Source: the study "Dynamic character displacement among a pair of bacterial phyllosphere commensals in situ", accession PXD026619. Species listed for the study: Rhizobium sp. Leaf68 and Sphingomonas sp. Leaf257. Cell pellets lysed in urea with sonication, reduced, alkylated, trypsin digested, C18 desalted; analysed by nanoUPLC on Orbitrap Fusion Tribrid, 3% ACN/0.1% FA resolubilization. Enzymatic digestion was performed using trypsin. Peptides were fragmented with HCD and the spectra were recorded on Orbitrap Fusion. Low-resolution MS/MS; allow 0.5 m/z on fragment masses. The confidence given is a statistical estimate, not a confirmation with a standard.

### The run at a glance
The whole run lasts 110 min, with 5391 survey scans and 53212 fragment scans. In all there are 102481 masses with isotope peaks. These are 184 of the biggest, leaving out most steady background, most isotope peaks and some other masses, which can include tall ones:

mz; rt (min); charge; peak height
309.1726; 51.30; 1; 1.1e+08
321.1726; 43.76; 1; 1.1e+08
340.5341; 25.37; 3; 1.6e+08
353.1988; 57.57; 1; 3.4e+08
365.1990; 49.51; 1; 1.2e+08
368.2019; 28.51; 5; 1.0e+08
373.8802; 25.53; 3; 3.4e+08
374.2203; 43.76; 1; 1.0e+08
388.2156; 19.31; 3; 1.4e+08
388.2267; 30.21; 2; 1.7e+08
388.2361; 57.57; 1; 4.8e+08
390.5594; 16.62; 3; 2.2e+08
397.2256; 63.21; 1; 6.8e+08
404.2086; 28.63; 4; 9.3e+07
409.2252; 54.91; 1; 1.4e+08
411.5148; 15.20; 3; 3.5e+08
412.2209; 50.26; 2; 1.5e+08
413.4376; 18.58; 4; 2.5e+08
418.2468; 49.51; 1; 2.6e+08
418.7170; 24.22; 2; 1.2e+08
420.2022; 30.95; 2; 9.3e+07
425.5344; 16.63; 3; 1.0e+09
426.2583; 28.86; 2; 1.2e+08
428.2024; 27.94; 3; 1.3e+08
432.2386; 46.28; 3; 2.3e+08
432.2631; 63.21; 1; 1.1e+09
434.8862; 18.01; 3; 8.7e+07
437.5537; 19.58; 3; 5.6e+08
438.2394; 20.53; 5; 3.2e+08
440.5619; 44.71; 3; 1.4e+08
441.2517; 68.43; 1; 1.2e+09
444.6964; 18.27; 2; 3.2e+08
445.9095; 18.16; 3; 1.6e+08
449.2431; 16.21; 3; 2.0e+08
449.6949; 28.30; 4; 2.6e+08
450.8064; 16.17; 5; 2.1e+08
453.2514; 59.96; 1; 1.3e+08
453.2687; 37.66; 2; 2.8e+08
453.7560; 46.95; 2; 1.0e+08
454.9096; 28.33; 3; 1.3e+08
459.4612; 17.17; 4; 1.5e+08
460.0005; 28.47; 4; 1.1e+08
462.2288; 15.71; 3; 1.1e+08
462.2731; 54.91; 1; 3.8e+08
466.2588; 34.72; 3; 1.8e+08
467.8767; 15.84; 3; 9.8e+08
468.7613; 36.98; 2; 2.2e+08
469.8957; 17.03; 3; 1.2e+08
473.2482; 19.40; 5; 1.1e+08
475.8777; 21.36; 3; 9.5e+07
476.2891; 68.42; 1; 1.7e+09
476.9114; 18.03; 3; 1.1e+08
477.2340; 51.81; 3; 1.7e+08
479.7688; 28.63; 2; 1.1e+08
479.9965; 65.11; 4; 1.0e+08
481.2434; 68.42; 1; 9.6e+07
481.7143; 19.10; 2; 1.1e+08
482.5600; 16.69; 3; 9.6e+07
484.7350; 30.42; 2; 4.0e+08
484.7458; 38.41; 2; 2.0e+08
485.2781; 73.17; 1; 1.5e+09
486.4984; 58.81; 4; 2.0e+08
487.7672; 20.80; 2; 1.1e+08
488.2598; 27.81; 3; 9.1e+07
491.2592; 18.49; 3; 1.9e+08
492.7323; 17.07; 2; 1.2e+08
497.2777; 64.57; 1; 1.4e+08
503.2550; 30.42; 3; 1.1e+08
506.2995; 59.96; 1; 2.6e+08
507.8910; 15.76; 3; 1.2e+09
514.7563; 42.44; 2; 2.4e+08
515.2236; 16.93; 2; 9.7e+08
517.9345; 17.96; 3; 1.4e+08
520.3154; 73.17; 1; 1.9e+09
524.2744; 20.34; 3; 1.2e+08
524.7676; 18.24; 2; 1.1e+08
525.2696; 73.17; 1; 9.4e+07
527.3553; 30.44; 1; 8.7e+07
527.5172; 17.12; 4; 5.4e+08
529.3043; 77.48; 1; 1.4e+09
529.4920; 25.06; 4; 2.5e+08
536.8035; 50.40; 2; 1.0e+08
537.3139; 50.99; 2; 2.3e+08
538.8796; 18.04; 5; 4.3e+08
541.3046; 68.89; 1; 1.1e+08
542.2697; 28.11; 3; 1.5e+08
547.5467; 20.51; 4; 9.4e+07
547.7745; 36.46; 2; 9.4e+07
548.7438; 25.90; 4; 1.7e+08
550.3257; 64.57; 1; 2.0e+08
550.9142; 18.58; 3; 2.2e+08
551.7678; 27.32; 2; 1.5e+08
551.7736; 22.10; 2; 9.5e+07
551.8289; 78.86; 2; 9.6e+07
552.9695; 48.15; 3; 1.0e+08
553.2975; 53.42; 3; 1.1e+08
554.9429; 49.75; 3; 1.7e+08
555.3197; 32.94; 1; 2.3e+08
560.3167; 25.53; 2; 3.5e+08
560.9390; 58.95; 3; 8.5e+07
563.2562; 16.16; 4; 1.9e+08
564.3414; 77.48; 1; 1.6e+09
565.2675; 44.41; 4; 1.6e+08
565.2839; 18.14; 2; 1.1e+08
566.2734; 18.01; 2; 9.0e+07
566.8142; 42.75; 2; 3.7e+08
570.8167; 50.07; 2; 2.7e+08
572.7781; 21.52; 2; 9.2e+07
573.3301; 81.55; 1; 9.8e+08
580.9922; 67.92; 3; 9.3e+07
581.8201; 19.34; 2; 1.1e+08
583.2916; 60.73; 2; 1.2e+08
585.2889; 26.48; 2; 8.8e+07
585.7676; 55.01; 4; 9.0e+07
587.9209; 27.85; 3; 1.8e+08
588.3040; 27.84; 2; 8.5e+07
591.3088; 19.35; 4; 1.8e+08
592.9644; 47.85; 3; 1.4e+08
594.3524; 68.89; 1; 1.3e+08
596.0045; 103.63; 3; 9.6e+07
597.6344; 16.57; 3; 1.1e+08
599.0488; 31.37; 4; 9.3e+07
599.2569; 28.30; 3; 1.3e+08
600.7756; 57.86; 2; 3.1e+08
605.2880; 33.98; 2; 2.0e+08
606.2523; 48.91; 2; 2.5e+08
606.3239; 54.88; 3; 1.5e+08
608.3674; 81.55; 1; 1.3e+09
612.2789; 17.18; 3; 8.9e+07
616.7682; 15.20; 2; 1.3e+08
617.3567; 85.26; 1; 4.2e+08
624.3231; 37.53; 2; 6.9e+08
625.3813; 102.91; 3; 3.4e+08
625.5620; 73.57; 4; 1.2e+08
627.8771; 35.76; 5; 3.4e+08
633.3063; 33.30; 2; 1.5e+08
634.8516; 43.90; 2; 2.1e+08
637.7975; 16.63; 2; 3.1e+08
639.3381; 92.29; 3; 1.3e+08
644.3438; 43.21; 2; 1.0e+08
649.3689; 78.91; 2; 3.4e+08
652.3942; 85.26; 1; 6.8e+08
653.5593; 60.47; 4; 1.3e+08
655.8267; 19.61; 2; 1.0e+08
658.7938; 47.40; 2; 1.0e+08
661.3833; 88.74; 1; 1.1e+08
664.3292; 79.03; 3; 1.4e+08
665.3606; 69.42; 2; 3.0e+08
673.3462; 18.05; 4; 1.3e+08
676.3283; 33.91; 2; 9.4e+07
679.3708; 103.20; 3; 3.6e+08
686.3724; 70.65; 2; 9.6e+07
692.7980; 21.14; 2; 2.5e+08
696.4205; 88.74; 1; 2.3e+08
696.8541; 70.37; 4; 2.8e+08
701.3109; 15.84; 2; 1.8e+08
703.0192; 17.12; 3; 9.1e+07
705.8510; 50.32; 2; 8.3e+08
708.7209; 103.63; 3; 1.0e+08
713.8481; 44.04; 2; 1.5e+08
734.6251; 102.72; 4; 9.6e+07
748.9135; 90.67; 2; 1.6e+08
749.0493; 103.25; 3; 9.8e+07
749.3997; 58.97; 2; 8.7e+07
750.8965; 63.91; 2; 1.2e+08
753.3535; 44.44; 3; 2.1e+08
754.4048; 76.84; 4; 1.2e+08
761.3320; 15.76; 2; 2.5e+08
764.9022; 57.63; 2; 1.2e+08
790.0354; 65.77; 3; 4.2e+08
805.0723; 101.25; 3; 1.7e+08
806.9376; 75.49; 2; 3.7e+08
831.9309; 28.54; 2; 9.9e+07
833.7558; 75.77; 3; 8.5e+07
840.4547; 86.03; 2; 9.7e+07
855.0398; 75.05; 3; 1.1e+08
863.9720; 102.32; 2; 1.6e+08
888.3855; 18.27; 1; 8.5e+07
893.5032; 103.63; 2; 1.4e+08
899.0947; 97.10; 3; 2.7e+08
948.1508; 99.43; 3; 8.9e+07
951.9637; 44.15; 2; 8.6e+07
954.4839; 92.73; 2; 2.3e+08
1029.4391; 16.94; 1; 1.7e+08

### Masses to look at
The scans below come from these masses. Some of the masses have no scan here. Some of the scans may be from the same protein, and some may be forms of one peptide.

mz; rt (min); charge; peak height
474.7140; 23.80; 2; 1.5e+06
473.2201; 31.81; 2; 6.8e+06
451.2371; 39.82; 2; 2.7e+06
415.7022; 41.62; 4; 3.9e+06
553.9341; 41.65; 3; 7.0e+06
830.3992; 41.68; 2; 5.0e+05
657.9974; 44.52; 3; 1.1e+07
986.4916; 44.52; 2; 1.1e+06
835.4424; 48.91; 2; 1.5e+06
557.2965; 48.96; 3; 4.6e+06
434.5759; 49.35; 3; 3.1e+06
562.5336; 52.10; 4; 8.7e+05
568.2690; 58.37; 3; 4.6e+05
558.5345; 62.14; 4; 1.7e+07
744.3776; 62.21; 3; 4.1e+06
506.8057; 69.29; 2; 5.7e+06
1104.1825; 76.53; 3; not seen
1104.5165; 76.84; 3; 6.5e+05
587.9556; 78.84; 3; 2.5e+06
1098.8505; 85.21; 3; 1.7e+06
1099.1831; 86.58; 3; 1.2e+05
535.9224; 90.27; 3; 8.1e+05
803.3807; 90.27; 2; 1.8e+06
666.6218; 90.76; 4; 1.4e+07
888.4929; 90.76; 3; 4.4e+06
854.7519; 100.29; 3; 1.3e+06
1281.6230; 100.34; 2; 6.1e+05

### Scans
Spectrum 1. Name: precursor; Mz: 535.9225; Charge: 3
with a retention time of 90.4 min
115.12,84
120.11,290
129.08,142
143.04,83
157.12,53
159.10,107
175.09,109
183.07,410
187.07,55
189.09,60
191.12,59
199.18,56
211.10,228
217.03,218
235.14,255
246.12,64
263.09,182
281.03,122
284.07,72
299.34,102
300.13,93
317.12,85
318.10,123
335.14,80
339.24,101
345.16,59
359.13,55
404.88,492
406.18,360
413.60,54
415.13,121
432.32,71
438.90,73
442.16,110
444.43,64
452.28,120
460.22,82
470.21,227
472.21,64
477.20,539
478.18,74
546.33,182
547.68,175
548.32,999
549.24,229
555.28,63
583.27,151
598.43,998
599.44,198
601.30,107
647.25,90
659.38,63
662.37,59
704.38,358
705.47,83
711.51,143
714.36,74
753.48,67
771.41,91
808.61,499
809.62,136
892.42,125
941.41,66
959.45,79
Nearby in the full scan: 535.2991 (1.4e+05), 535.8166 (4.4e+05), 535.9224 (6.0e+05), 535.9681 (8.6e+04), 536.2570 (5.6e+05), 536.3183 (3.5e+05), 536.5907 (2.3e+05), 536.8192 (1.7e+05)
Marked peaks: y1-18 157.12; Imm-W 159.10; y1 175.09; b2 187.07; b3-18 284.07; y2-18 317.12; y2-17 318.10; y2 335.14; y3 406.18; y4-17 or a4 460.22; b4-18 470.21; y4 477.20; y4 13C 478.18; y5 548.32; y5 13C 549.24; b5-18 583.27; b5 601.30; y6 647.25; y7 704.38; y7 13C 705.47; b6 714.36; b7 771.41; y9 892.42; b9-18 941.41; b9 959.45
Candidates, best first:
1) EGDWLIGMGVAAAC[+57.0215]R [99%]
Source protein: Xanthine dehydrogenase family protein molybdopterin-binding subunit (N4G62_02770, A0ABU5LM02, Sphingomonas sanguinis)

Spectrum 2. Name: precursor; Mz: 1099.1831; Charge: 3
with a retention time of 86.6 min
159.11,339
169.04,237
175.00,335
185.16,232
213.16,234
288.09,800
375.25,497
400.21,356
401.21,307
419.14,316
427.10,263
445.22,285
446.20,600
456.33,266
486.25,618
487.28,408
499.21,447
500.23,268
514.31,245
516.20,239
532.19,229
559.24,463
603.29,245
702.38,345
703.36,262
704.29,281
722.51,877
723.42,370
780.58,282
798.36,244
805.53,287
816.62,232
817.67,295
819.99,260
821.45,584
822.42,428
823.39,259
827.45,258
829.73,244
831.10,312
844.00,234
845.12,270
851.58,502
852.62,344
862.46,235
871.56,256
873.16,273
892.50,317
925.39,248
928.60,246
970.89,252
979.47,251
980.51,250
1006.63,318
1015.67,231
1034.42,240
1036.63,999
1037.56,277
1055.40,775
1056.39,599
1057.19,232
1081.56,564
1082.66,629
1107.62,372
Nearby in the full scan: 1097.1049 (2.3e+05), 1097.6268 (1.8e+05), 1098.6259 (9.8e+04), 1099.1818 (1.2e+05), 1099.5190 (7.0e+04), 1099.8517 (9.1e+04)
Marked peaks: Imm-W 159.11; y1 175.00; y3 375.25; b4 419.14; y4 446.20; b5-18 514.31; b5 532.19; y5 559.24; b7 704.29; y6 722.51; y6 13C 723.42; b8 805.53; y7 821.45; y18^2+ 862.46; y8 892.50; b21-18^2+ 970.89; y9 979.47; b22-18^2+ 1006.63; b22^2+ 1015.67; b10 1034.42; y10 1036.63; y10 13C 1037.56; y24^2+ 1082.66; y11 1107.62
Candidates, best first:
1) VTMSLGDTNDPPAAGSGGSWGAASAGSAVYLAAER as its M+1 isotope [99%]
Source protein: Xanthine dehydrogenase family protein molybdopterin-binding subunit (N4G62_02770, A0ABU5LM02, Sphingomonas sanguinis)

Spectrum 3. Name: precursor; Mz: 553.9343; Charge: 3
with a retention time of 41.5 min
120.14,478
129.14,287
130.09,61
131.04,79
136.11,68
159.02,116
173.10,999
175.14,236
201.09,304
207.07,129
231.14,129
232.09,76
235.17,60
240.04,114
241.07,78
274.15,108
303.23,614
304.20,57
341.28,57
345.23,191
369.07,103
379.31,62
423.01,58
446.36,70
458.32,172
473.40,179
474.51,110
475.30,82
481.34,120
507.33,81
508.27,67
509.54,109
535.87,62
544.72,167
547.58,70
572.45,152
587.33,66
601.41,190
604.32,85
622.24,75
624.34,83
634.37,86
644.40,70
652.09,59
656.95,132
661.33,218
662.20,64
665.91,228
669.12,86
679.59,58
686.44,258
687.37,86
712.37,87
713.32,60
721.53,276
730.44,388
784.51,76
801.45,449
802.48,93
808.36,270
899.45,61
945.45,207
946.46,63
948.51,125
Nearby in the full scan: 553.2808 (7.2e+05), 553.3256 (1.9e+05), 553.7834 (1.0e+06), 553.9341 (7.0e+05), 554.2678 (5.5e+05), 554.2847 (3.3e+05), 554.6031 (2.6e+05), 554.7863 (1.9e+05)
Marked peaks: Imm-F 120.14; Imm-W 159.02; a2 173.10; y1 175.14; b2 201.09; y2 303.23; y7^2+ 473.40; b6 587.33; y10^2+ 601.41; y4 604.32; y5-17 644.40; y11-18^2+ 656.95; y5 661.33; y5 13C 662.20; y11^2+ 665.91; b12^2+ 679.59; y12-18^2+ 721.53; y12^2+ 730.44; y6 808.36; y7 945.45; y7 13C 946.46
Candidates, best first:
1) SLEEGAKHFGWDQR [99%]
Source protein: Xanthine dehydrogenase family protein molybdopterin-binding subunit (N4G62_02770, A0ABU5LM02, Sphingomonas sanguinis)

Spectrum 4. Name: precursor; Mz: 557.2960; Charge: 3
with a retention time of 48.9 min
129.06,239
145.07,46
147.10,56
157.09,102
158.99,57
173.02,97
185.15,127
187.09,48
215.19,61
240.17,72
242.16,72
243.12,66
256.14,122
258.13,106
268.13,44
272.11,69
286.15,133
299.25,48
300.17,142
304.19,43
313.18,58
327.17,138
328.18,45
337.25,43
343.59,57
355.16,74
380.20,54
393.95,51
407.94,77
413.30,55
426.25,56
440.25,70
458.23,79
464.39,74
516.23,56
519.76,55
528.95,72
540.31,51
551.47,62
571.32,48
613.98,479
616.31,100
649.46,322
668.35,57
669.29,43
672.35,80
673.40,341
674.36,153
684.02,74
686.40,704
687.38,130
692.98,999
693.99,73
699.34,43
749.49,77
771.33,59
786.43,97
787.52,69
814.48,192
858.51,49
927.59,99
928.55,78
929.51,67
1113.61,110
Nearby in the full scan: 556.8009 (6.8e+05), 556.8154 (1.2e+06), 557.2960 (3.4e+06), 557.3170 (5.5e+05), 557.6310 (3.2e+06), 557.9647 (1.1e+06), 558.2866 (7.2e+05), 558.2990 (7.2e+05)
Marked peaks: y1-18 129.06; a2 145.07; y1 147.10; b2 173.02; a3 or y2-18 258.13; b3-18 268.13; b3 286.15; b4-18 355.16; b5-18 426.25; y8^2+ 464.39; y9^2+ 528.95; y5-18 571.32; y11^2+ 613.98; y12^2+ 649.46; y6-18 668.35; y6 686.40; y6 13C 687.38; y13^2+ 692.98; y14^2+ 749.49; y7 814.48; y8 927.59; y10 1113.61
Candidates, best first:
1) DGLSAIGEIKPGQQEK [99%]
Source protein: Xanthine dehydrogenase family protein molybdopterin-binding subunit (N4G62_02770, A0ABU5LM02, Sphingomonas sanguinis)

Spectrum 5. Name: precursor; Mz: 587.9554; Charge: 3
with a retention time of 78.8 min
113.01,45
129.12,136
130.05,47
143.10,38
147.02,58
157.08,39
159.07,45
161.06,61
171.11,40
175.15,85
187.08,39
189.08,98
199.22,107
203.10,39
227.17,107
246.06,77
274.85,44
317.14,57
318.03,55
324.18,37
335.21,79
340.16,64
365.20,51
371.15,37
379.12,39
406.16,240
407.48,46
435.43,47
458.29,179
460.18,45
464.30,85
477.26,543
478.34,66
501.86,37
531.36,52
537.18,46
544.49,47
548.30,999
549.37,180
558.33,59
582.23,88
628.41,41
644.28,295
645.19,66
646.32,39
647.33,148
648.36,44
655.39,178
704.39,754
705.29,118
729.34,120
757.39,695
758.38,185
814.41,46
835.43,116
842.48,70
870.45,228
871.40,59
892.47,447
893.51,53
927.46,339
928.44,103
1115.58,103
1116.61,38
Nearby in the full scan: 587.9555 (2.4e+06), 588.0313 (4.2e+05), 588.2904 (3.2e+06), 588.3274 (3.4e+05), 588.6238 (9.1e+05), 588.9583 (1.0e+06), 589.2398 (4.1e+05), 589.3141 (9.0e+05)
Relative to scan 1, this peptide measures about 156.10 Da heavier. Recurring here: scan 1's y1, y2, y3, y4, y5, y6, y7 and y9. Shifted by that mass: scan 1's b5 to 757.39 (b6 here), b6 to 870.45 (b7 here), b7 to 927.46 (b8 here), b9 to 1115.58 (b10 here).
Marked peaks: a1 129.12; Imm-W 159.07; y1 175.15; y5^2+ 274.85; y2-18 317.14; y6^2+ 324.18; y2 335.21; y3 406.16; b4 458.29; y4-17 460.18; b8^2+ 464.30; y4 477.26; y4 13C 478.34; y5-17 531.36; y5 548.30; y5 13C 549.37; b10^2+ 558.33; p-18^3+ 582.23; b5 644.28; b5 13C 645.19; y6 647.33; y6 13C 648.36; y7 704.39; y7 13C 705.29; b6 757.39; b6 13C 758.38; y8 835.43; a7 842.48; b7 870.45; b7 13C 871.40; y9 892.47; y9 13C 893.51; b8 927.46; b8 13C 928.44; b10 1115.58; b10 13C 1116.61
Candidates, best first:
1) REGDWLIGMGVAAAC[+57.0215]R [99%]
Source protein: Xanthine dehydrogenase family protein molybdopterin-binding subunit (N4G62_02770, A0ABU5LM02, Sphingomonas sanguinis)

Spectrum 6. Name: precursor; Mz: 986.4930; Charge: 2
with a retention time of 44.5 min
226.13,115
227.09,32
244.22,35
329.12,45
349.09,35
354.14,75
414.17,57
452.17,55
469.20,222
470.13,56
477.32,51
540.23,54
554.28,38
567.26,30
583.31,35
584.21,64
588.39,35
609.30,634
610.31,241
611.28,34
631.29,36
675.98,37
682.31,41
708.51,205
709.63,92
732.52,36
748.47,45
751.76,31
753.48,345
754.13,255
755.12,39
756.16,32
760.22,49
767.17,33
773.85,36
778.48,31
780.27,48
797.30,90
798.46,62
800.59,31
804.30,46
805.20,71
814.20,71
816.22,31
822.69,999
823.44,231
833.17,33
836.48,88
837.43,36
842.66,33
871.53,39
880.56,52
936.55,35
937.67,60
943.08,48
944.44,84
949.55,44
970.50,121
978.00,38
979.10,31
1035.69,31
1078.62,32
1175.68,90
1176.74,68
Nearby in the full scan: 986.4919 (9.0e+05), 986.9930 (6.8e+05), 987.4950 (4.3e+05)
Marked peaks: y2-18 244.22; b3 329.12; y3 349.09; b5 554.28; y10^2+ 588.39; y5 609.30; y5 13C 610.31; b6 682.31; y6 708.51; y6 13C 709.63; b7-17 780.27; b7 797.30; y14^2+ 822.69; y7 836.48; y7 13C 837.43; y8 949.55; y9 1078.62; y10 1175.68; y10 13C 1176.74
Candidates, best first:
1) VNDPQQDPELKVPYSSR [99%]
Source protein: Xanthine dehydrogenase family protein molybdopterin-binding subunit (N4G62_02770, A0ABU5LM02, Sphingomonas sanguinis)

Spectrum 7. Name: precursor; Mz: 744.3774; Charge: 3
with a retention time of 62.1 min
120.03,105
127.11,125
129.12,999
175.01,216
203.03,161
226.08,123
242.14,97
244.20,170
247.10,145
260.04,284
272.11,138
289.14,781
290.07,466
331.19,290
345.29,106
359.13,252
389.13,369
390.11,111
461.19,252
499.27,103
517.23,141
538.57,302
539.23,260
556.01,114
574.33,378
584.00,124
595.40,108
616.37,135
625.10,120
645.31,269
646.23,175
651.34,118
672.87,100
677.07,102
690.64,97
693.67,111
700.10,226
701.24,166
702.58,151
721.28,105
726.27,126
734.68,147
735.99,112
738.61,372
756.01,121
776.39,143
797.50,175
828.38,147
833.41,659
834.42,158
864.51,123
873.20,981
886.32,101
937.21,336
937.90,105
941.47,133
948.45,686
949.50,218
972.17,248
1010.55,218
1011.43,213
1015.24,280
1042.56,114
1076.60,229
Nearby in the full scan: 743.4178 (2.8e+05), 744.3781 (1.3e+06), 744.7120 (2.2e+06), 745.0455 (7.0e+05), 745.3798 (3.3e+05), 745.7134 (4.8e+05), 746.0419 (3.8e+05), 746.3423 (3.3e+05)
Marked peaks: y1 or a2 175.01; b2 203.03; b5^2+ 244.20; b3 260.04; y2-17 272.11; y2 289.14; a4 331.19; b4 359.13; y7^2+ 389.13; y4 461.19; y10^2+ 538.57; y5 574.33; y11^2+ 595.40; y6 645.31; b13^2+ 700.10; y13^2+ 702.58; p-18^3+ 738.61; y7 776.39; b8 828.38; y8 833.41; y8 13C 834.42; y16^2+ 873.20; y17^2+ 937.21; b9 941.47; y9 948.45; y9 13C 949.50; b19^2+ 972.17; y19^2+ 1015.24; b10 1042.56; y10 1076.60
Candidates, best first:
1) AMGVKPEDLTLKDGMAIGDNR [99%]
Source protein: Xanthine dehydrogenase family protein molybdopterin-binding subunit (N4G62_02770, A0ABU5LM02, Sphingomonas sanguinis)

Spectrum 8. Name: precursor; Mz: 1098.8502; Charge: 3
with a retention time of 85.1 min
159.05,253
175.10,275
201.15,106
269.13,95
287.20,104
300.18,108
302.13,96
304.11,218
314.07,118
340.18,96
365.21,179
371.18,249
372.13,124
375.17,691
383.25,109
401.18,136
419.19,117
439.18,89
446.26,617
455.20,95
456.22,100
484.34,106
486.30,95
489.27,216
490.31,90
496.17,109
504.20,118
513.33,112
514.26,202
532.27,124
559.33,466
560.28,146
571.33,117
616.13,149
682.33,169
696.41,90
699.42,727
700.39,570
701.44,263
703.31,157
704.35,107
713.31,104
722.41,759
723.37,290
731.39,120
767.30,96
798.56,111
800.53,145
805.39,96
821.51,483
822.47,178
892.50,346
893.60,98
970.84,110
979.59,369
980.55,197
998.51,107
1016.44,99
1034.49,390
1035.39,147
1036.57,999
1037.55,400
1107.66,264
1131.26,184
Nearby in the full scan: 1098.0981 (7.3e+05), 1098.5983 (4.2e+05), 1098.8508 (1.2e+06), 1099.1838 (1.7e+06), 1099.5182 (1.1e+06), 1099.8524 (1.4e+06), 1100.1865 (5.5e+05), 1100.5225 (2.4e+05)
Marked peaks: Imm-W 159.05; y1 175.10; b2 201.15; y2-17 287.20; y2 304.11; y3 375.17; b4-18 401.18; b4 419.19; y4 446.26; b5-18 514.26; b5 532.27; y5 559.33; y5 13C 560.28; b6-18 571.33; y6 722.41; y6 13C 723.37; b8 805.39; y7 821.51; y7 13C 822.47; y8 892.50; y8 13C 893.60; y9 979.59; y9 13C 980.55; y22^2+ 998.51; b10-18 1016.44; b10 1034.49; b10 13C 1035.39; y10 1036.57; y10 13C 1037.55; y11 1107.66; y25^2+ 1131.26
Candidates, best first:
1) VTMSLGDTNDPPAAGSGGSWGAASAGSAVYLAAER [99%]
Source protein: Xanthine dehydrogenase family protein molybdopterin-binding subunit (N4G62_02770, A0ABU5LM02, Sphingomonas sanguinis)

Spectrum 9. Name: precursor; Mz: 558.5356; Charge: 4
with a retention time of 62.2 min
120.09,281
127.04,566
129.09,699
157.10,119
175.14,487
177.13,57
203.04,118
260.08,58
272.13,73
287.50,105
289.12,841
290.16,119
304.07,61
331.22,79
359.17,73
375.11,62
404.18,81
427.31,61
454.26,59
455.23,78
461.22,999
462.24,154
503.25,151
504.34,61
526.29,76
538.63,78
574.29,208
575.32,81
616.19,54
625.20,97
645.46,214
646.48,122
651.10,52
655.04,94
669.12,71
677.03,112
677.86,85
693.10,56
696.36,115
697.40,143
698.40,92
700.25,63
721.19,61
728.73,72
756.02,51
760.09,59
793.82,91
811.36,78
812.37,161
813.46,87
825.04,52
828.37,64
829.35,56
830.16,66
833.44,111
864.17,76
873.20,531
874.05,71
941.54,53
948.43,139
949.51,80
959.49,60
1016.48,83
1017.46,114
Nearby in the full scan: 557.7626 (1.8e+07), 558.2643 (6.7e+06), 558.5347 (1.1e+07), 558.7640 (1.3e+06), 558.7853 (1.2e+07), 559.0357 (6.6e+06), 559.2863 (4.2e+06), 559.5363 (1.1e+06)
Same neutral mass as scan 7, in a different charge state and at about the same time. Shared peaks include scan 7's b9, y2, y4, y5, y6, y8, y9 and y16^2+.
Marked peaks: y1-18 157.10; y1 175.14; b2 203.04; b3 260.08; y2-17 272.13; y2 289.12; a4 331.22; b4 359.17; y3 404.18; y4 461.22; y4 13C 462.24; y5 574.29; y5 13C 575.32; y17^3+ 625.20; y6 645.46; y19^3+ 677.03; b7-17 696.36; y14^2+ 760.09; b15^2+ 793.82; b8-17 811.36; b8 828.37; y8 833.44; y16^2+ 873.20; b9 941.54; y9 948.43; y9 13C 949.51
Candidates, best first:
1) AMGVKPEDLTLKDGMAIGDNR [99%]
Source protein: Xanthine dehydrogenase family protein molybdopterin-binding subunit (N4G62_02770, A0ABU5LM02, Sphingomonas sanguinis)

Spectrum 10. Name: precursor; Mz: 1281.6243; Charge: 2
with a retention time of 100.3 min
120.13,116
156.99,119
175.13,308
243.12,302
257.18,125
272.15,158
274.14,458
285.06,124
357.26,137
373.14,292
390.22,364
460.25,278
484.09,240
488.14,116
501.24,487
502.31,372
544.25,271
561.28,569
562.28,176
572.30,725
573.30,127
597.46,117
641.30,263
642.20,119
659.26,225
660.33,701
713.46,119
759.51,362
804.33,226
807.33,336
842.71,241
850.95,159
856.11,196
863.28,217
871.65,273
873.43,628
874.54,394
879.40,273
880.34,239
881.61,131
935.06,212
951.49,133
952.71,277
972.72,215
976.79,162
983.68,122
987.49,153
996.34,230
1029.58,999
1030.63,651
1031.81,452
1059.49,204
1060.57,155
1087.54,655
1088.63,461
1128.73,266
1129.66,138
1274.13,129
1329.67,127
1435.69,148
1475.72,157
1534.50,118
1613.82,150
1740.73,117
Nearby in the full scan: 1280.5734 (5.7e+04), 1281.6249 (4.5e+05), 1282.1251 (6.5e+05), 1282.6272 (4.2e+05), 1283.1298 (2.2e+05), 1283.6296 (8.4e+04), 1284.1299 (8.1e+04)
Marked peaks: Imm-F 120.13; y1 175.13; y2-17 257.18; y2 274.14; b3 373.14; y4 460.25; b4-17 484.09; b4 501.24; a5 or y5-17 544.25; y5 561.28; y5 13C 562.28; b5 572.30; b5 13C 573.30; b6-18 641.30; b6 659.26; y6 660.33; y7 759.51; b7-18 804.33; y15^2+ 807.33; y16^2+ 842.71; y8 873.43; y8 13C 874.54; b8 879.40; y18^2+ 952.71; y9 972.72; y19^2+ 996.34; y10 1029.58; y10 13C 1030.63; a10 1059.49; b10 1087.54; b10 13C 1088.63; y11 1128.73; y11 13C 1129.66; y14 1475.72
Candidates, best first:
1) [-17.0265]-QFNQASYGAHFAEVGVNVVTGEVR [99%]
Source protein: Xanthine dehydrogenase family protein molybdopterin-binding subunit (N4G62_02770, A0ABU5LM02, Sphingomonas sanguinis)

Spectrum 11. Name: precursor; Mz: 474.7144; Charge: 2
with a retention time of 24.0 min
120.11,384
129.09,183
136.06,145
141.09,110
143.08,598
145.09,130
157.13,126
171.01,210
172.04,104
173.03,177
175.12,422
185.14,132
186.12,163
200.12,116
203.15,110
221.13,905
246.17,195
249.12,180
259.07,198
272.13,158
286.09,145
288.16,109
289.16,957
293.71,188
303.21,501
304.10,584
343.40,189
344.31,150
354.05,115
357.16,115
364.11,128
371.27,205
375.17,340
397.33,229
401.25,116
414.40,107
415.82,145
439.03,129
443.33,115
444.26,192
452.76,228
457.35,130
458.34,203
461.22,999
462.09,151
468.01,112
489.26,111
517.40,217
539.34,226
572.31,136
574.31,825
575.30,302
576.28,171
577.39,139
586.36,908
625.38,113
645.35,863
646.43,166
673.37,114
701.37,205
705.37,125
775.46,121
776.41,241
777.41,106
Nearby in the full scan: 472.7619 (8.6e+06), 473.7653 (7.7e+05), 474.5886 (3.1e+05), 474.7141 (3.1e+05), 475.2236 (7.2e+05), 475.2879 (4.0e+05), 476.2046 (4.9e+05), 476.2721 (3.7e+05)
Compared with scan 7, the neutral mass is about 1282.70 Da lighter. Recurring here: that scan's y2, y4, y5, y6 and y7.
Marked peaks: a2 145.09; y1-18 157.13; b2 173.03; y1 175.12; y2-17 272.13; b3-18 286.09; y2 289.16; b3 304.10; b4-18 357.16; b4 375.17; y4 461.22; y4 13C 462.09; y5 574.31; y5 13C 575.30; y6 645.35; y6 13C 646.43; y7 776.41; y7 13C 777.41
Candidates, best first:
1) DGMAIGDNR [95%]
Source protein: Xanthine dehydrogenase family protein molybdopterin-binding subunit (N4G62_02770, A0ABU5LM02, Sphingomonas sanguinis)

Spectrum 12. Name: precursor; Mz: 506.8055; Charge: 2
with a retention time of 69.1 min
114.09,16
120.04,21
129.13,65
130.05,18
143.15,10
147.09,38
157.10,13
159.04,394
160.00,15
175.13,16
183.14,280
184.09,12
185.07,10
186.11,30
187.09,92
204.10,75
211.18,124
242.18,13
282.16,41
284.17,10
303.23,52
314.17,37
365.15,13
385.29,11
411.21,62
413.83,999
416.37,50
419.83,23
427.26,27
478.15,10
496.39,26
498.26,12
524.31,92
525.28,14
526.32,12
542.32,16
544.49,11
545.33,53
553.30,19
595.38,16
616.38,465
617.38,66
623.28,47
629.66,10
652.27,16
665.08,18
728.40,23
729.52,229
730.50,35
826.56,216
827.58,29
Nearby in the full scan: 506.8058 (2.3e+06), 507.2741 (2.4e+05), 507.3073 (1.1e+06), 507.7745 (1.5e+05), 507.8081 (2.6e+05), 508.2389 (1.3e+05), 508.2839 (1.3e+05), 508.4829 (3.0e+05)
Marked peaks: y1-18 129.13; y1 147.09; a2 159.04; y2-18 186.11; b2 187.09; y2 204.10; y3 303.23; y8^2+ 413.83; y4 416.37; y5 545.33; y6 616.38; y6 13C 617.38; y7 729.52; y7 13C 730.50; y8 826.56; y8 13C 827.58
Candidates, best first:
1) SVPLAELVGK [99%]
Source protein: Xanthine dehydrogenase family protein molybdopterin-binding subunit (N4G62_02770, A0ABU5LM02, Sphingomonas sanguinis)

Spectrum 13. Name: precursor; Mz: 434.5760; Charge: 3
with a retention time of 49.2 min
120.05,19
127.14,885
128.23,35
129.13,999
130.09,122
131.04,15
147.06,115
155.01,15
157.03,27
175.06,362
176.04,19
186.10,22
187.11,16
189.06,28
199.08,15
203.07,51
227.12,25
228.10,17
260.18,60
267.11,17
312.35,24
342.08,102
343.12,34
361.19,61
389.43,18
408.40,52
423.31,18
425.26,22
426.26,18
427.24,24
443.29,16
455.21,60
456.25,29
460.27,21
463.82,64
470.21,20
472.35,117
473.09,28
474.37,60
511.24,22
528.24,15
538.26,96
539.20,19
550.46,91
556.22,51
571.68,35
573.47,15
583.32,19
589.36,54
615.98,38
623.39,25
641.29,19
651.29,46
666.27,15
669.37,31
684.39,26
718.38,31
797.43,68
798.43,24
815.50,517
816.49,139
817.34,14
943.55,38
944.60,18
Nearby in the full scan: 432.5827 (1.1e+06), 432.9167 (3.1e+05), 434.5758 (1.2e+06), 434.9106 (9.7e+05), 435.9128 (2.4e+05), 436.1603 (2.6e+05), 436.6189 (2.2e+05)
Relative to scan 7, this peptide measures about 929.40 Da lighter. Shared peaks include scan 7's b2. Shifted by that mass, divided by the ion's charge: scan 7's y10 to 147.06 (y1 here), y16^2+ to 408.40 (y7^2+ here), y17^2+ to 472.35 (y8^2+ here), y19^2+ to 550.46 (y10^2+ here).
Marked peaks: y1-18 129.13; y1 147.06; a2 175.06; b2 203.07; y3 361.19; y7^2+ 408.40; b5-17 470.21; y8^2+ 472.35; y4 474.37; y10^2+ 550.46; y5 589.36; y11^2+ 615.98; y6 718.38; y7-18 797.43; y7 815.50; y7 13C 816.49; y8 943.55; y8 13C 944.60
Candidates, best first:
1) AMGVKPEDLTLK [99%]
Source protein: Xanthine dehydrogenase family protein molybdopterin-binding subunit (N4G62_02770, A0ABU5LM02, Sphingomonas sanguinis)

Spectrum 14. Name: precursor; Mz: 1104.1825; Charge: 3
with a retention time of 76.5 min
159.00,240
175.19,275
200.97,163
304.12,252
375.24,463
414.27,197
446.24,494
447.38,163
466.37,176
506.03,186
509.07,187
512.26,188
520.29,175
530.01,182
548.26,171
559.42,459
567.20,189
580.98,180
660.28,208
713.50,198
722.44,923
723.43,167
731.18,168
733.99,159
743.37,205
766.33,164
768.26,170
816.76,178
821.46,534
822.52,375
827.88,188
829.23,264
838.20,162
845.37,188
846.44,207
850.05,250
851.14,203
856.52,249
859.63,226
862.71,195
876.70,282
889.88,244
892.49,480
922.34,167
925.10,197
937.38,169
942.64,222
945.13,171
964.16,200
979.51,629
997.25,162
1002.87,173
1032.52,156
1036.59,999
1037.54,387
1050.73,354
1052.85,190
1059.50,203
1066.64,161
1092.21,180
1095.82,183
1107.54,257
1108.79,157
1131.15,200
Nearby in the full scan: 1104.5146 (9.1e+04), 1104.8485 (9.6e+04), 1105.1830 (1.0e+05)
Compared with scan 8, the neutral mass is about 16.00 Da heavier. Recurring here: that scan's y4, y5, y6, y8, y9, y10, y11 and y25^2+. Shifted by that mass: that scan's b5 to 548.26.
Marked peaks: Imm-W 159.00; y1 175.19; y2 304.12; y3 375.24; y4 446.24; y4 13C 447.38; a5 520.29; b5 548.26; y5 559.42; y6 722.44; y6 13C 723.43; y7 or b8 821.46; y18^2+ 862.71; y8 892.49; y9 979.51; y10 1036.59; y10 13C 1037.54; y11 1107.54; y25^2+ 1131.15
Candidates, best first:
1) VTM[+15.9949]SLGDTNDPPAAGSGGSWGAASAGSAVYLAAER [90%]
Source protein: Xanthine dehydrogenase family protein molybdopterin-binding subunit (N4G62_02770, A0ABU5LM02, Sphingomonas sanguinis)

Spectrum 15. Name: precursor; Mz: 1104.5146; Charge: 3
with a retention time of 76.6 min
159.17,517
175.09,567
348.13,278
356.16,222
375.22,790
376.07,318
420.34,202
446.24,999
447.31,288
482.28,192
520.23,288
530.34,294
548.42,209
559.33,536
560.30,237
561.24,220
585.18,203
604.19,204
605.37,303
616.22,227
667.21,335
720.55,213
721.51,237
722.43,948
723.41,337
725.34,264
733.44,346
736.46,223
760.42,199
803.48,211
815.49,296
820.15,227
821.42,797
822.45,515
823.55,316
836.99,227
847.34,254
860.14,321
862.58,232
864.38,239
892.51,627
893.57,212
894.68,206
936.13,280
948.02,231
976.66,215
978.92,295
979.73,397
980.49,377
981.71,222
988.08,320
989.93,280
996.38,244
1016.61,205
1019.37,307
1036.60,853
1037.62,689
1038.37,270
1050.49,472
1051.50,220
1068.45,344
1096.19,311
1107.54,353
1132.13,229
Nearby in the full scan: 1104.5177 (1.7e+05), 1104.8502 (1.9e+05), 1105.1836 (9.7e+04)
Marked peaks: Imm-W 159.17; y1 175.09; b3 348.13; y3 375.22; y4 446.24; y4 13C 447.31; b5-18 530.34; b5 548.42; y5 559.33; y5 13C 560.30; b6 605.37; y6 722.43; y6 13C 723.41; y7-18 or b8-18 803.48; b8 or y7 821.42; y18^2+ 862.58; y8 892.51; y8 13C 893.57; b21-18^2+ 978.92; b21^2+ 988.08; y10 1036.60; y10 13C 1037.62; b10 1050.49; b10 13C 1051.50; y11 1107.54
Candidates, best first:
1) VTM[+15.9949]SLGDTNDPPAAGSGGSWGAASAGSAVYLAAER as its M+1 isotope [90%]
Source protein: Xanthine dehydrogenase family protein molybdopterin-binding subunit (N4G62_02770, A0ABU5LM02, Sphingomonas sanguinis)

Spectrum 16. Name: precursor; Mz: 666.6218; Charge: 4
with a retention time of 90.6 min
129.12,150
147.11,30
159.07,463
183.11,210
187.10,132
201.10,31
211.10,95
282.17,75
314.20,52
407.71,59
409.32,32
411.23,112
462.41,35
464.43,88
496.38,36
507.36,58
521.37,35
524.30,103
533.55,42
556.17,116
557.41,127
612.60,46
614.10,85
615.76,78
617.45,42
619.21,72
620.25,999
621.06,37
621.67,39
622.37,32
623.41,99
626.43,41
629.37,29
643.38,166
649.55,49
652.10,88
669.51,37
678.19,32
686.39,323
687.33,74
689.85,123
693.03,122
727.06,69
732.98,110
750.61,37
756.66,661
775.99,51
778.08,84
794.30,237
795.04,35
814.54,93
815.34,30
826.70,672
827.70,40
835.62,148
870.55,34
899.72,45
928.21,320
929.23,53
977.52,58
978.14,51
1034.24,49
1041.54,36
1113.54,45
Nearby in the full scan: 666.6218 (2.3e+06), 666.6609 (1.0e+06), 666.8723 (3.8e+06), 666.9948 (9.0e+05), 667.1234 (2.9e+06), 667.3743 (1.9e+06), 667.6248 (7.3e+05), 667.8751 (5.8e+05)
Against scan 4, the neutral mass is about 993.59 Da heavier. Shared peaks include that scan's y1, y6, y7, y8^2+, y10, y11^2+, y12^2+ and y13^2+.
Marked peaks: y1-18 129.12; y1 147.11; a2 159.07; b2 187.10; y7^2+ 407.71; y8^2+ 464.43; y10^2+ or y16^3+ 557.41; y11^2+ 614.10; y12^2+ 649.55; y19^3+ 652.10; y6 686.39; y6 13C 687.33; y20^3+ 689.85; y13^2+ 693.03; y21^3+ 732.98; y22^3+ 756.66; b16^2+ 775.99; y15^2+ 778.08; y23^3+ 794.30; y7 814.54; y24^3+ or y16-18^2+ 826.70; y16^2+ 835.62; y17^2+ 899.72; y18^2+ 928.21; y20^2+ 1034.24; y10 1113.54
Candidates, best first:
1) SVPLAELVGKDGLSAIGEIKPGQQEK [99%]
Source protein: Xanthine dehydrogenase family protein molybdopterin-binding subunit (N4G62_02770, A0ABU5LM02, Sphingomonas sanguinis)

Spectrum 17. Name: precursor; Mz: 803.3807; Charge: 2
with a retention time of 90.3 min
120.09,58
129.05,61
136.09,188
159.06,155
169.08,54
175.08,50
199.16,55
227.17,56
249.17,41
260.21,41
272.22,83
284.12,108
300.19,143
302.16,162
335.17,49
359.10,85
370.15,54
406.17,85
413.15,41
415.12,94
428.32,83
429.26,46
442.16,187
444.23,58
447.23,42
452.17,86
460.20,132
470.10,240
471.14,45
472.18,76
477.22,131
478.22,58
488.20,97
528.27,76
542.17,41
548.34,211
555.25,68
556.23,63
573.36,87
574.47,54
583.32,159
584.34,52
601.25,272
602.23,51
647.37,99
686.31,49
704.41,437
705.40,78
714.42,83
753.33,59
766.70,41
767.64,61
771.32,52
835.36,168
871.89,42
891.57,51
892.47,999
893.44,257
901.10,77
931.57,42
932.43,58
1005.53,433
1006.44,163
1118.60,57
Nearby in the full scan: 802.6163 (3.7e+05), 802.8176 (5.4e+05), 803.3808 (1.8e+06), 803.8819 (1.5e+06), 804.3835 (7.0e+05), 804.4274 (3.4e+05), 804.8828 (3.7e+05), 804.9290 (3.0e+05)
The same neutral mass as scan 1, at another charge and at about the same time. The peaks in common include scan 1's y1, y2, y3, y4, y5, y6, y7 and y9.
Marked peaks: b2-18 169.08; y1 175.08; b3-18 284.12; b3 302.16; y2 335.17; y3 406.17; a4 or y4-17 460.20; b4-18 470.10; y4 477.22; b4 488.20; y5 548.34; a5 573.36; b5-18 583.32; b5-18 13C 584.34; b5 601.25; b5 13C 602.23; y6 647.37; y7 704.41; y7 13C 705.40; b6 714.42; b7-18 753.33; b7 771.32; y8 835.36; y9 892.47; y9 13C 893.44; y10 1005.53; y10 13C 1006.44; y11 1118.60
Candidates, best first:
1) EGDWLIGMGVAAAC[+57.0215]R [99%]
Source protein: Xanthine dehydrogenase family protein molybdopterin-binding subunit (N4G62_02770, A0ABU5LM02, Sphingomonas sanguinis)

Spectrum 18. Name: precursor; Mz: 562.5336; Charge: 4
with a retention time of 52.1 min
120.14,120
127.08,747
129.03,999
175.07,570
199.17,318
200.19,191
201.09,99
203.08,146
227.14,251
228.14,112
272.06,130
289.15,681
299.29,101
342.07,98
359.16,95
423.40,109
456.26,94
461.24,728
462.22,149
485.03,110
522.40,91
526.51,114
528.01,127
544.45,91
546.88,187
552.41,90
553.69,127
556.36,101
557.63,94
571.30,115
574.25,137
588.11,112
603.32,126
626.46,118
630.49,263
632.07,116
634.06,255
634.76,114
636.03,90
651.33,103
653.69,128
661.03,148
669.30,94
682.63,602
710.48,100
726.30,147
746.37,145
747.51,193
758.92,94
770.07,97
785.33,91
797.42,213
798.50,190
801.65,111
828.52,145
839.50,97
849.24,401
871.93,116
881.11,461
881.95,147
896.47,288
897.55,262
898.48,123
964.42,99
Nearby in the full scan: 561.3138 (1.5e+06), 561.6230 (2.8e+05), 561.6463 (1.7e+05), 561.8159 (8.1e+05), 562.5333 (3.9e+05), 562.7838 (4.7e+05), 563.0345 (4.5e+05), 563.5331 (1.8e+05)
Against scan 9, this peptide measures about 15.99 Da heavier. Recurring here: scan 9's b2, b4, y1, y2, y4 and y5. Moved by the same mass, divided by the ion's charge: that scan's y8 to 849.24, y9 to 964.42, y16^2+ to 881.11, y19^3+ to 682.63.
Marked peaks: y1 175.07; b2 203.08; y2 289.15; b4 359.16; y4 461.24; y4 13C 462.22; y10^2+ 546.88; a6 or y5-18 556.36; y5 574.25; y11^2+ 603.32; y12^2+ or b19^3+ 653.69; y19^3+ 682.63; y13^2+ 710.48; b16-18^2+ or b8 828.52; y8 849.24; y16^2+ 881.11; y9 964.42
Candidates, best first:
1) AMGVKPEDLTLKDGM[+15.9949]AIGDNR [99%]
Source protein: Xanthine dehydrogenase family protein molybdopterin-binding subunit (N4G62_02770, A0ABU5LM02, Sphingomonas sanguinis)

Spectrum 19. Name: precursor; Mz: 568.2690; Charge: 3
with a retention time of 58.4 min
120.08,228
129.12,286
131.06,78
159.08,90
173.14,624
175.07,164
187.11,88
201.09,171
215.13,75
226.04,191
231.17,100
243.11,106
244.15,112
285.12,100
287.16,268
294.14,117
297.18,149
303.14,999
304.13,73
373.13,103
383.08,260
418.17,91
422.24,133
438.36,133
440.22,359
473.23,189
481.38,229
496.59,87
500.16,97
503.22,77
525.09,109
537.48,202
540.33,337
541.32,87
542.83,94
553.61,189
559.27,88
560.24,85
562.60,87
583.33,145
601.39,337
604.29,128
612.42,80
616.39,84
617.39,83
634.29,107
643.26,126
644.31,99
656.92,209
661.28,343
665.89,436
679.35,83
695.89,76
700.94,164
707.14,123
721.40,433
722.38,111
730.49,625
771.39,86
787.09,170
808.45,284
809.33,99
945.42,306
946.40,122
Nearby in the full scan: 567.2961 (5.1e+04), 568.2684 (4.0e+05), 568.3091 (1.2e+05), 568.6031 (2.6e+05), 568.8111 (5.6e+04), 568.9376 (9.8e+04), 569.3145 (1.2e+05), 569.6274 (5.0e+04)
Against scan 3, the neutral mass is about 43.00 Da heavier. Recurring here: scan 3's y4, y5, y6, y7, y7^2+, y10^2+, y11^2+ and y12^2+. Shifted by that mass, divided by the ion's charge: that scan's b2 to 244.15, b12^2+ to 700.94.
Marked peaks: Imm-F 120.08; b1 131.06; Imm-W 159.08; y1 175.07; b2 244.15; y2-18 285.12; y2 303.14; b3 373.13; y3 418.17; y7^2+ 473.23; y8^2+ 537.48; b5 559.27; y10^2+ 601.39; y4 604.29; b11-18^2+ 634.29; b11^2+ or y5-18 643.26; y5 661.28; y11^2+ 665.89; b12^2+ 700.94; y12-18^2+ 721.40; y12^2+ 730.49; y13^2+ 787.09; y6 808.45; y6 13C 809.33; y7 945.42; y7 13C 946.40
Candidates, best first:
1) [+43.0058]-SLEEGAKHFGWDQR [90%]
Source protein: Xanthine dehydrogenase family protein molybdopterin-binding subunit (N4G62_02770, A0ABU5LM02, Sphingomonas sanguinis)

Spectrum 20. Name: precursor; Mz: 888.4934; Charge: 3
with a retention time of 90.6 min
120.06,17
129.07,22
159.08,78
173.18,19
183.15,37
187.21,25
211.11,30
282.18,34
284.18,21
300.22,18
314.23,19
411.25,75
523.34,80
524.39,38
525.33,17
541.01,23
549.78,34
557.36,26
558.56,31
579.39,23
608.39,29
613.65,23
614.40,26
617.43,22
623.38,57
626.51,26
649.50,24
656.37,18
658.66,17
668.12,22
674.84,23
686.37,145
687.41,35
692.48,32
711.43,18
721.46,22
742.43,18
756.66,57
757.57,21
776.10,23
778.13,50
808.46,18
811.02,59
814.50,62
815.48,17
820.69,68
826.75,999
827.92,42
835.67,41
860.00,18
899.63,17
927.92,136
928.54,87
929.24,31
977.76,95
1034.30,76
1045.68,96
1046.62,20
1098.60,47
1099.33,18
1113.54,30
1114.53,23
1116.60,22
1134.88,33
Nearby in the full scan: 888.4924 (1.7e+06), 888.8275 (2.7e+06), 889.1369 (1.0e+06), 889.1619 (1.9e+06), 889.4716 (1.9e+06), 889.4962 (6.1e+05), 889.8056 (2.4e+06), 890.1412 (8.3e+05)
The same neutral mass as scan 16, in a different charge state and at about the same time. The peaks in common include that scan's y6, y7, y10, y12^2+, y15^2+, y16^2+, y18^2+ and y20^2+.
Marked peaks: a2 159.08; b2 187.21; b3 284.18; b6-18 579.39; y12^2+ 649.50; y6 686.37; y6 13C 687.41; b16^2+ 776.10; y15^2+ 778.13; y7 814.50; y7 13C 815.48; y24^3+ 826.75; y16^2+ 835.67; y18^2+ 927.92; y19^2+ 977.76; y20^2+ 1034.30; y21^2+ 1098.60; y10 1113.54; y10 13C 1114.53
Candidates, best first:
1) SVPLAELVGKDGLSAIGEIKPGQQEK [99%]
Source protein: Xanthine dehydrogenase family protein molybdopterin-binding subunit (N4G62_02770, A0ABU5LM02, Sphingomonas sanguinis)

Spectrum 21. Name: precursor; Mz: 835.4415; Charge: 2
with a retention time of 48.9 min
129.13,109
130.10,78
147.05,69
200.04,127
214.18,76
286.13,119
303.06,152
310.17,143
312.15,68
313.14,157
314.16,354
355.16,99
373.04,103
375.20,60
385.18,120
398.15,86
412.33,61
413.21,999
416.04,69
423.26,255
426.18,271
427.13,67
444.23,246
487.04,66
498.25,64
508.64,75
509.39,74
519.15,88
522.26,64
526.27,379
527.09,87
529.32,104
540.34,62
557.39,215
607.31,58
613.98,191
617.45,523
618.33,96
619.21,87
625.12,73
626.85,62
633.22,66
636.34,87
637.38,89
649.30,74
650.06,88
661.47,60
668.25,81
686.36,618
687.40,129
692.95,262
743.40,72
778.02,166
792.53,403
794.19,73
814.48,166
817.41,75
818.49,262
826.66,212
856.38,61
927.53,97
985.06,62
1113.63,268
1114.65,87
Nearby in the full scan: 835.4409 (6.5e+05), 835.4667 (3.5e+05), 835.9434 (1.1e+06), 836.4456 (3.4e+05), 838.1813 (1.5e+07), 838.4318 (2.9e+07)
The same neutral mass as scan 4, in a different charge state and at about the same time. The peaks in common include scan 4's y1, y6, y7, y8, y10, y11^2+, y12^2+ and y13^2+.
Marked peaks: y1-18 129.13; y1 147.05; b3 286.13; b4-18 355.16; b5-18 426.18; b5-18 13C 427.13; b5 444.23; a6 529.32; b6 or y10^2+ 557.39; y11^2+ 613.98; y12^2+ 649.30; y6 686.36; y6 13C 687.40; y13^2+ 692.95; b8 743.40; y15^2+ 778.02; y7 814.48; p-18^2+ 826.66; b9 856.38; y8 927.53; y10 1113.63; y10 13C 1114.65
Candidates, best first:
1) DGLSAIGEIKPGQQEK [99%]
Source protein: Xanthine dehydrogenase family protein molybdopterin-binding subunit (N4G62_02770, A0ABU5LM02, Sphingomonas sanguinis)

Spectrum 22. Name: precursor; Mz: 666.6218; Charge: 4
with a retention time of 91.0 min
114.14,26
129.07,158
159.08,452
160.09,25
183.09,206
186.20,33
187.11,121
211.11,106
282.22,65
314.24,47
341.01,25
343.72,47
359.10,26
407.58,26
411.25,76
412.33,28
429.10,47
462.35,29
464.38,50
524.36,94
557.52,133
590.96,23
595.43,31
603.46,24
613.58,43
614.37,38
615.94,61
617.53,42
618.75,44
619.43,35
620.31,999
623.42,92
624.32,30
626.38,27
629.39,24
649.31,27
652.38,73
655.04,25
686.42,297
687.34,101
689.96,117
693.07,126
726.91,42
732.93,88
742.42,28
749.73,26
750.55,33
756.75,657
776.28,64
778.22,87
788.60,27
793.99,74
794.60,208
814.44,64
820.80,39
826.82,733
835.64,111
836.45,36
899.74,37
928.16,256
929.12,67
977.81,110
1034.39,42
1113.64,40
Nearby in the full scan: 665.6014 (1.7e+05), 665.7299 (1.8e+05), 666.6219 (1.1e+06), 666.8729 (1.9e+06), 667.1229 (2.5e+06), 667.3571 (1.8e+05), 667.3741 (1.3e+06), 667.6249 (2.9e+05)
Same precursor as scan 16 and at about the same time. Shared peaks include scan 16's y13^2+, y15^2+, y16^2+, y17^2+, y18^2+, y20^3+, y21^3+ and y22^3+.
Marked peaks: y1-18 129.07; a2 159.08; b2 187.11; y6^2+ 343.72; y8^2+ 464.38; y10^2+ or y16^3+ 557.52; y6 686.42; y6 13C 687.34; y20^3+ 689.96; y13^2+ 693.07; y21^3+ 732.93; y22^3+ 756.75; y15^2+ 778.22; y7 814.44; y24^3+ 826.82; y16^2+ 835.64; y17^2+ 899.74; y18^2+ 928.16; y19^2+ 977.81; y10 1113.64
Candidates, best first:
1) SVPLAELVGKDGLSAIGEIKPGQQEK [99%]
Source protein: Xanthine dehydrogenase family protein molybdopterin-binding subunit (N4G62_02770, A0ABU5LM02, Sphingomonas sanguinis)

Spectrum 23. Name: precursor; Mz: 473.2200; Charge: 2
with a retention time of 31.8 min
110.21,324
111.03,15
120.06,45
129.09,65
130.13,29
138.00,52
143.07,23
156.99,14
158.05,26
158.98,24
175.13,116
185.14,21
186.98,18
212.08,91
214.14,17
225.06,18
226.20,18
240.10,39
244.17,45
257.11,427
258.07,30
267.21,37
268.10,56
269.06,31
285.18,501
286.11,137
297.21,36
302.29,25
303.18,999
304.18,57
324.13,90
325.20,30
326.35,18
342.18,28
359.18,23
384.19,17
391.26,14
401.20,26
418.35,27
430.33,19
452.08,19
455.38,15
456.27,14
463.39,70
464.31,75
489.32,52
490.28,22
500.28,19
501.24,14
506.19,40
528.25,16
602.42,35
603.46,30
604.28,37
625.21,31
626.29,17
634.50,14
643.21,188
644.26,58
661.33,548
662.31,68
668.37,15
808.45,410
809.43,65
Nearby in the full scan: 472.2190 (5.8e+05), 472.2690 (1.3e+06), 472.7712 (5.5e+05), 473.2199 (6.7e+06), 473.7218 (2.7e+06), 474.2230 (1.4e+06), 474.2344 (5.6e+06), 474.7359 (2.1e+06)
Against scan 3, this peptide measures about 714.36 Da lighter. Recurring here: scan 3's y1, y2, y4, y5 and y6.
Marked peaks: Imm-F 120.06; y1-17 158.05; y1 175.13; a2 257.11; b2-18 267.21; b2 285.18; y2 303.18; b3-18 324.13; b3 342.18; y3-17 401.20; y3 418.35; p-18^2+ 464.31; b4 528.25; y4 604.28; b5-18 625.21; b5 643.21; y5 661.33; y5 13C 662.31; y6 808.45; y6 13C 809.43
Candidates, best first:
1) HFGWDQR [99%]
Source protein: Xanthine dehydrogenase family protein molybdopterin-binding subunit (N4G62_02770, A0ABU5LM02, Sphingomonas sanguinis)

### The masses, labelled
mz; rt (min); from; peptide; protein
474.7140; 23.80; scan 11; DGMAIGDNR; Xanthine dehydrogenase family protein molybdopterin-binding subunit (A0ABU5LM02)
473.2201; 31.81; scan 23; HFGWDQR; Xanthine dehydrogenase family protein molybdopterin-binding subunit (A0ABU5LM02)
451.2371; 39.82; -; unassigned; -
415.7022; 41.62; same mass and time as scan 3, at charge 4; SLEEGAKHFGWDQR; Xanthine dehydrogenase family protein molybdopterin-binding subunit (A0ABU5LM02)
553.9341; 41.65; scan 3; SLEEGAKHFGWDQR; Xanthine dehydrogenase family protein molybdopterin-binding subunit (A0ABU5LM02)
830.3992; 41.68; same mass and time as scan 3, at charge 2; SLEEGAKHFGWDQR; Xanthine dehydrogenase family protein molybdopterin-binding subunit (A0ABU5LM02)
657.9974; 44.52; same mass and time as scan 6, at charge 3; VNDPQQDPELKVPYSSR; Xanthine dehydrogenase family protein molybdopterin-binding subunit (A0ABU5LM02)
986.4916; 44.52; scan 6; VNDPQQDPELKVPYSSR; Xanthine dehydrogenase family protein molybdopterin-binding subunit (A0ABU5LM02)
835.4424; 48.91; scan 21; DGLSAIGEIKPGQQEK; Xanthine dehydrogenase family protein molybdopterin-binding subunit (A0ABU5LM02)
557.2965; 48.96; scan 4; DGLSAIGEIKPGQQEK; Xanthine dehydrogenase family protein molybdopterin-binding subunit (A0ABU5LM02)
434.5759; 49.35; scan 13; AMGVKPEDLTLK; Xanthine dehydrogenase family protein molybdopterin-binding subunit (A0ABU5LM02)
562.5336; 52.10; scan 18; AMGVKPEDLTLKDGM[+15.9949]AIGDNR; Xanthine dehydrogenase family protein molybdopterin-binding subunit (A0ABU5LM02)
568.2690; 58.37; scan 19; [+43.0058]-SLEEGAKHFGWDQR; Xanthine dehydrogenase family protein molybdopterin-binding subunit (A0ABU5LM02)
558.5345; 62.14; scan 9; AMGVKPEDLTLKDGMAIGDNR; Xanthine dehydrogenase family protein molybdopterin-binding subunit (A0ABU5LM02)
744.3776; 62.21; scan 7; AMGVKPEDLTLKDGMAIGDNR; Xanthine dehydrogenase family protein molybdopterin-binding subunit (A0ABU5LM02)
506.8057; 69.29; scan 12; SVPLAELVGK; Xanthine dehydrogenase family protein molybdopterin-binding subunit (A0ABU5LM02)
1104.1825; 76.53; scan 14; VTM[+15.9949]SLGDTNDPPAAGSGGSWGAASAGSAVYLAAER; Xanthine dehydrogenase family protein molybdopterin-binding subunit (A0ABU5LM02)
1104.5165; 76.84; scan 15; VTM[+15.9949]SLGDTNDPPAAGSGGSWGAASAGSAVYLAAER as its M+1 isotope; Xanthine dehydrogenase family protein molybdopterin-binding subunit (A0ABU5LM02)
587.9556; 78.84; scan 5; REGDWLIGMGVAAAC[+57.0215]R; Xanthine dehydrogenase family protein molybdopterin-binding subunit (A0ABU5LM02)
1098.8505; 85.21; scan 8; VTMSLGDTNDPPAAGSGGSWGAASAGSAVYLAAER; Xanthine dehydrogenase family protein molybdopterin-binding subunit (A0ABU5LM02)
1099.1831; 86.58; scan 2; VTMSLGDTNDPPAAGSGGSWGAASAGSAVYLAAER as its M+1 isotope; Xanthine dehydrogenase family protein molybdopterin-binding subunit (A0ABU5LM02)
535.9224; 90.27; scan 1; EGDWLIGMGVAAAC[+57.0215]R; Xanthine dehydrogenase family protein molybdopterin-binding subunit (A0ABU5LM02)
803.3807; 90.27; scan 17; EGDWLIGMGVAAAC[+57.0215]R; Xanthine dehydrogenase family protein molybdopterin-binding subunit (A0ABU5LM02)
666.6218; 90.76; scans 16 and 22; SVPLAELVGKDGLSAIGEIKPGQQEK; Xanthine dehydrogenase family protein molybdopterin-binding subunit (A0ABU5LM02)
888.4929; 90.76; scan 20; SVPLAELVGKDGLSAIGEIKPGQQEK; Xanthine dehydrogenase family protein molybdopterin-binding subunit (A0ABU5LM02)
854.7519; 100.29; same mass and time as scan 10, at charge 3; [-17.0265]-QFNQASYGAHFAEVGVNVVTGEVR; Xanthine dehydrogenase family protein molybdopterin-binding subunit (A0ABU5LM02)
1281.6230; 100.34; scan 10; [-17.0265]-QFNQASYGAHFAEVGVNVVTGEVR; Xanthine dehydrogenase family protein molybdopterin-binding subunit (A0ABU5LM02)

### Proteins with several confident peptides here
- Scans 1, 2, 3, 4, 5, 6, 7, 8, 9, 10, 11, 12, 13, 14, 15, 16, 17, 18, 19, 20, 21, 22 and 23: 13 peptides of Xanthine dehydrogenase family protein molybdopterin-binding subunit (N4G62_02770, A0ABU5LM02, Sphingomonas sanguinis). These scans cover residues 399-415, 420-433, 440-455, 506-540 and 548-618 of its 746 residues.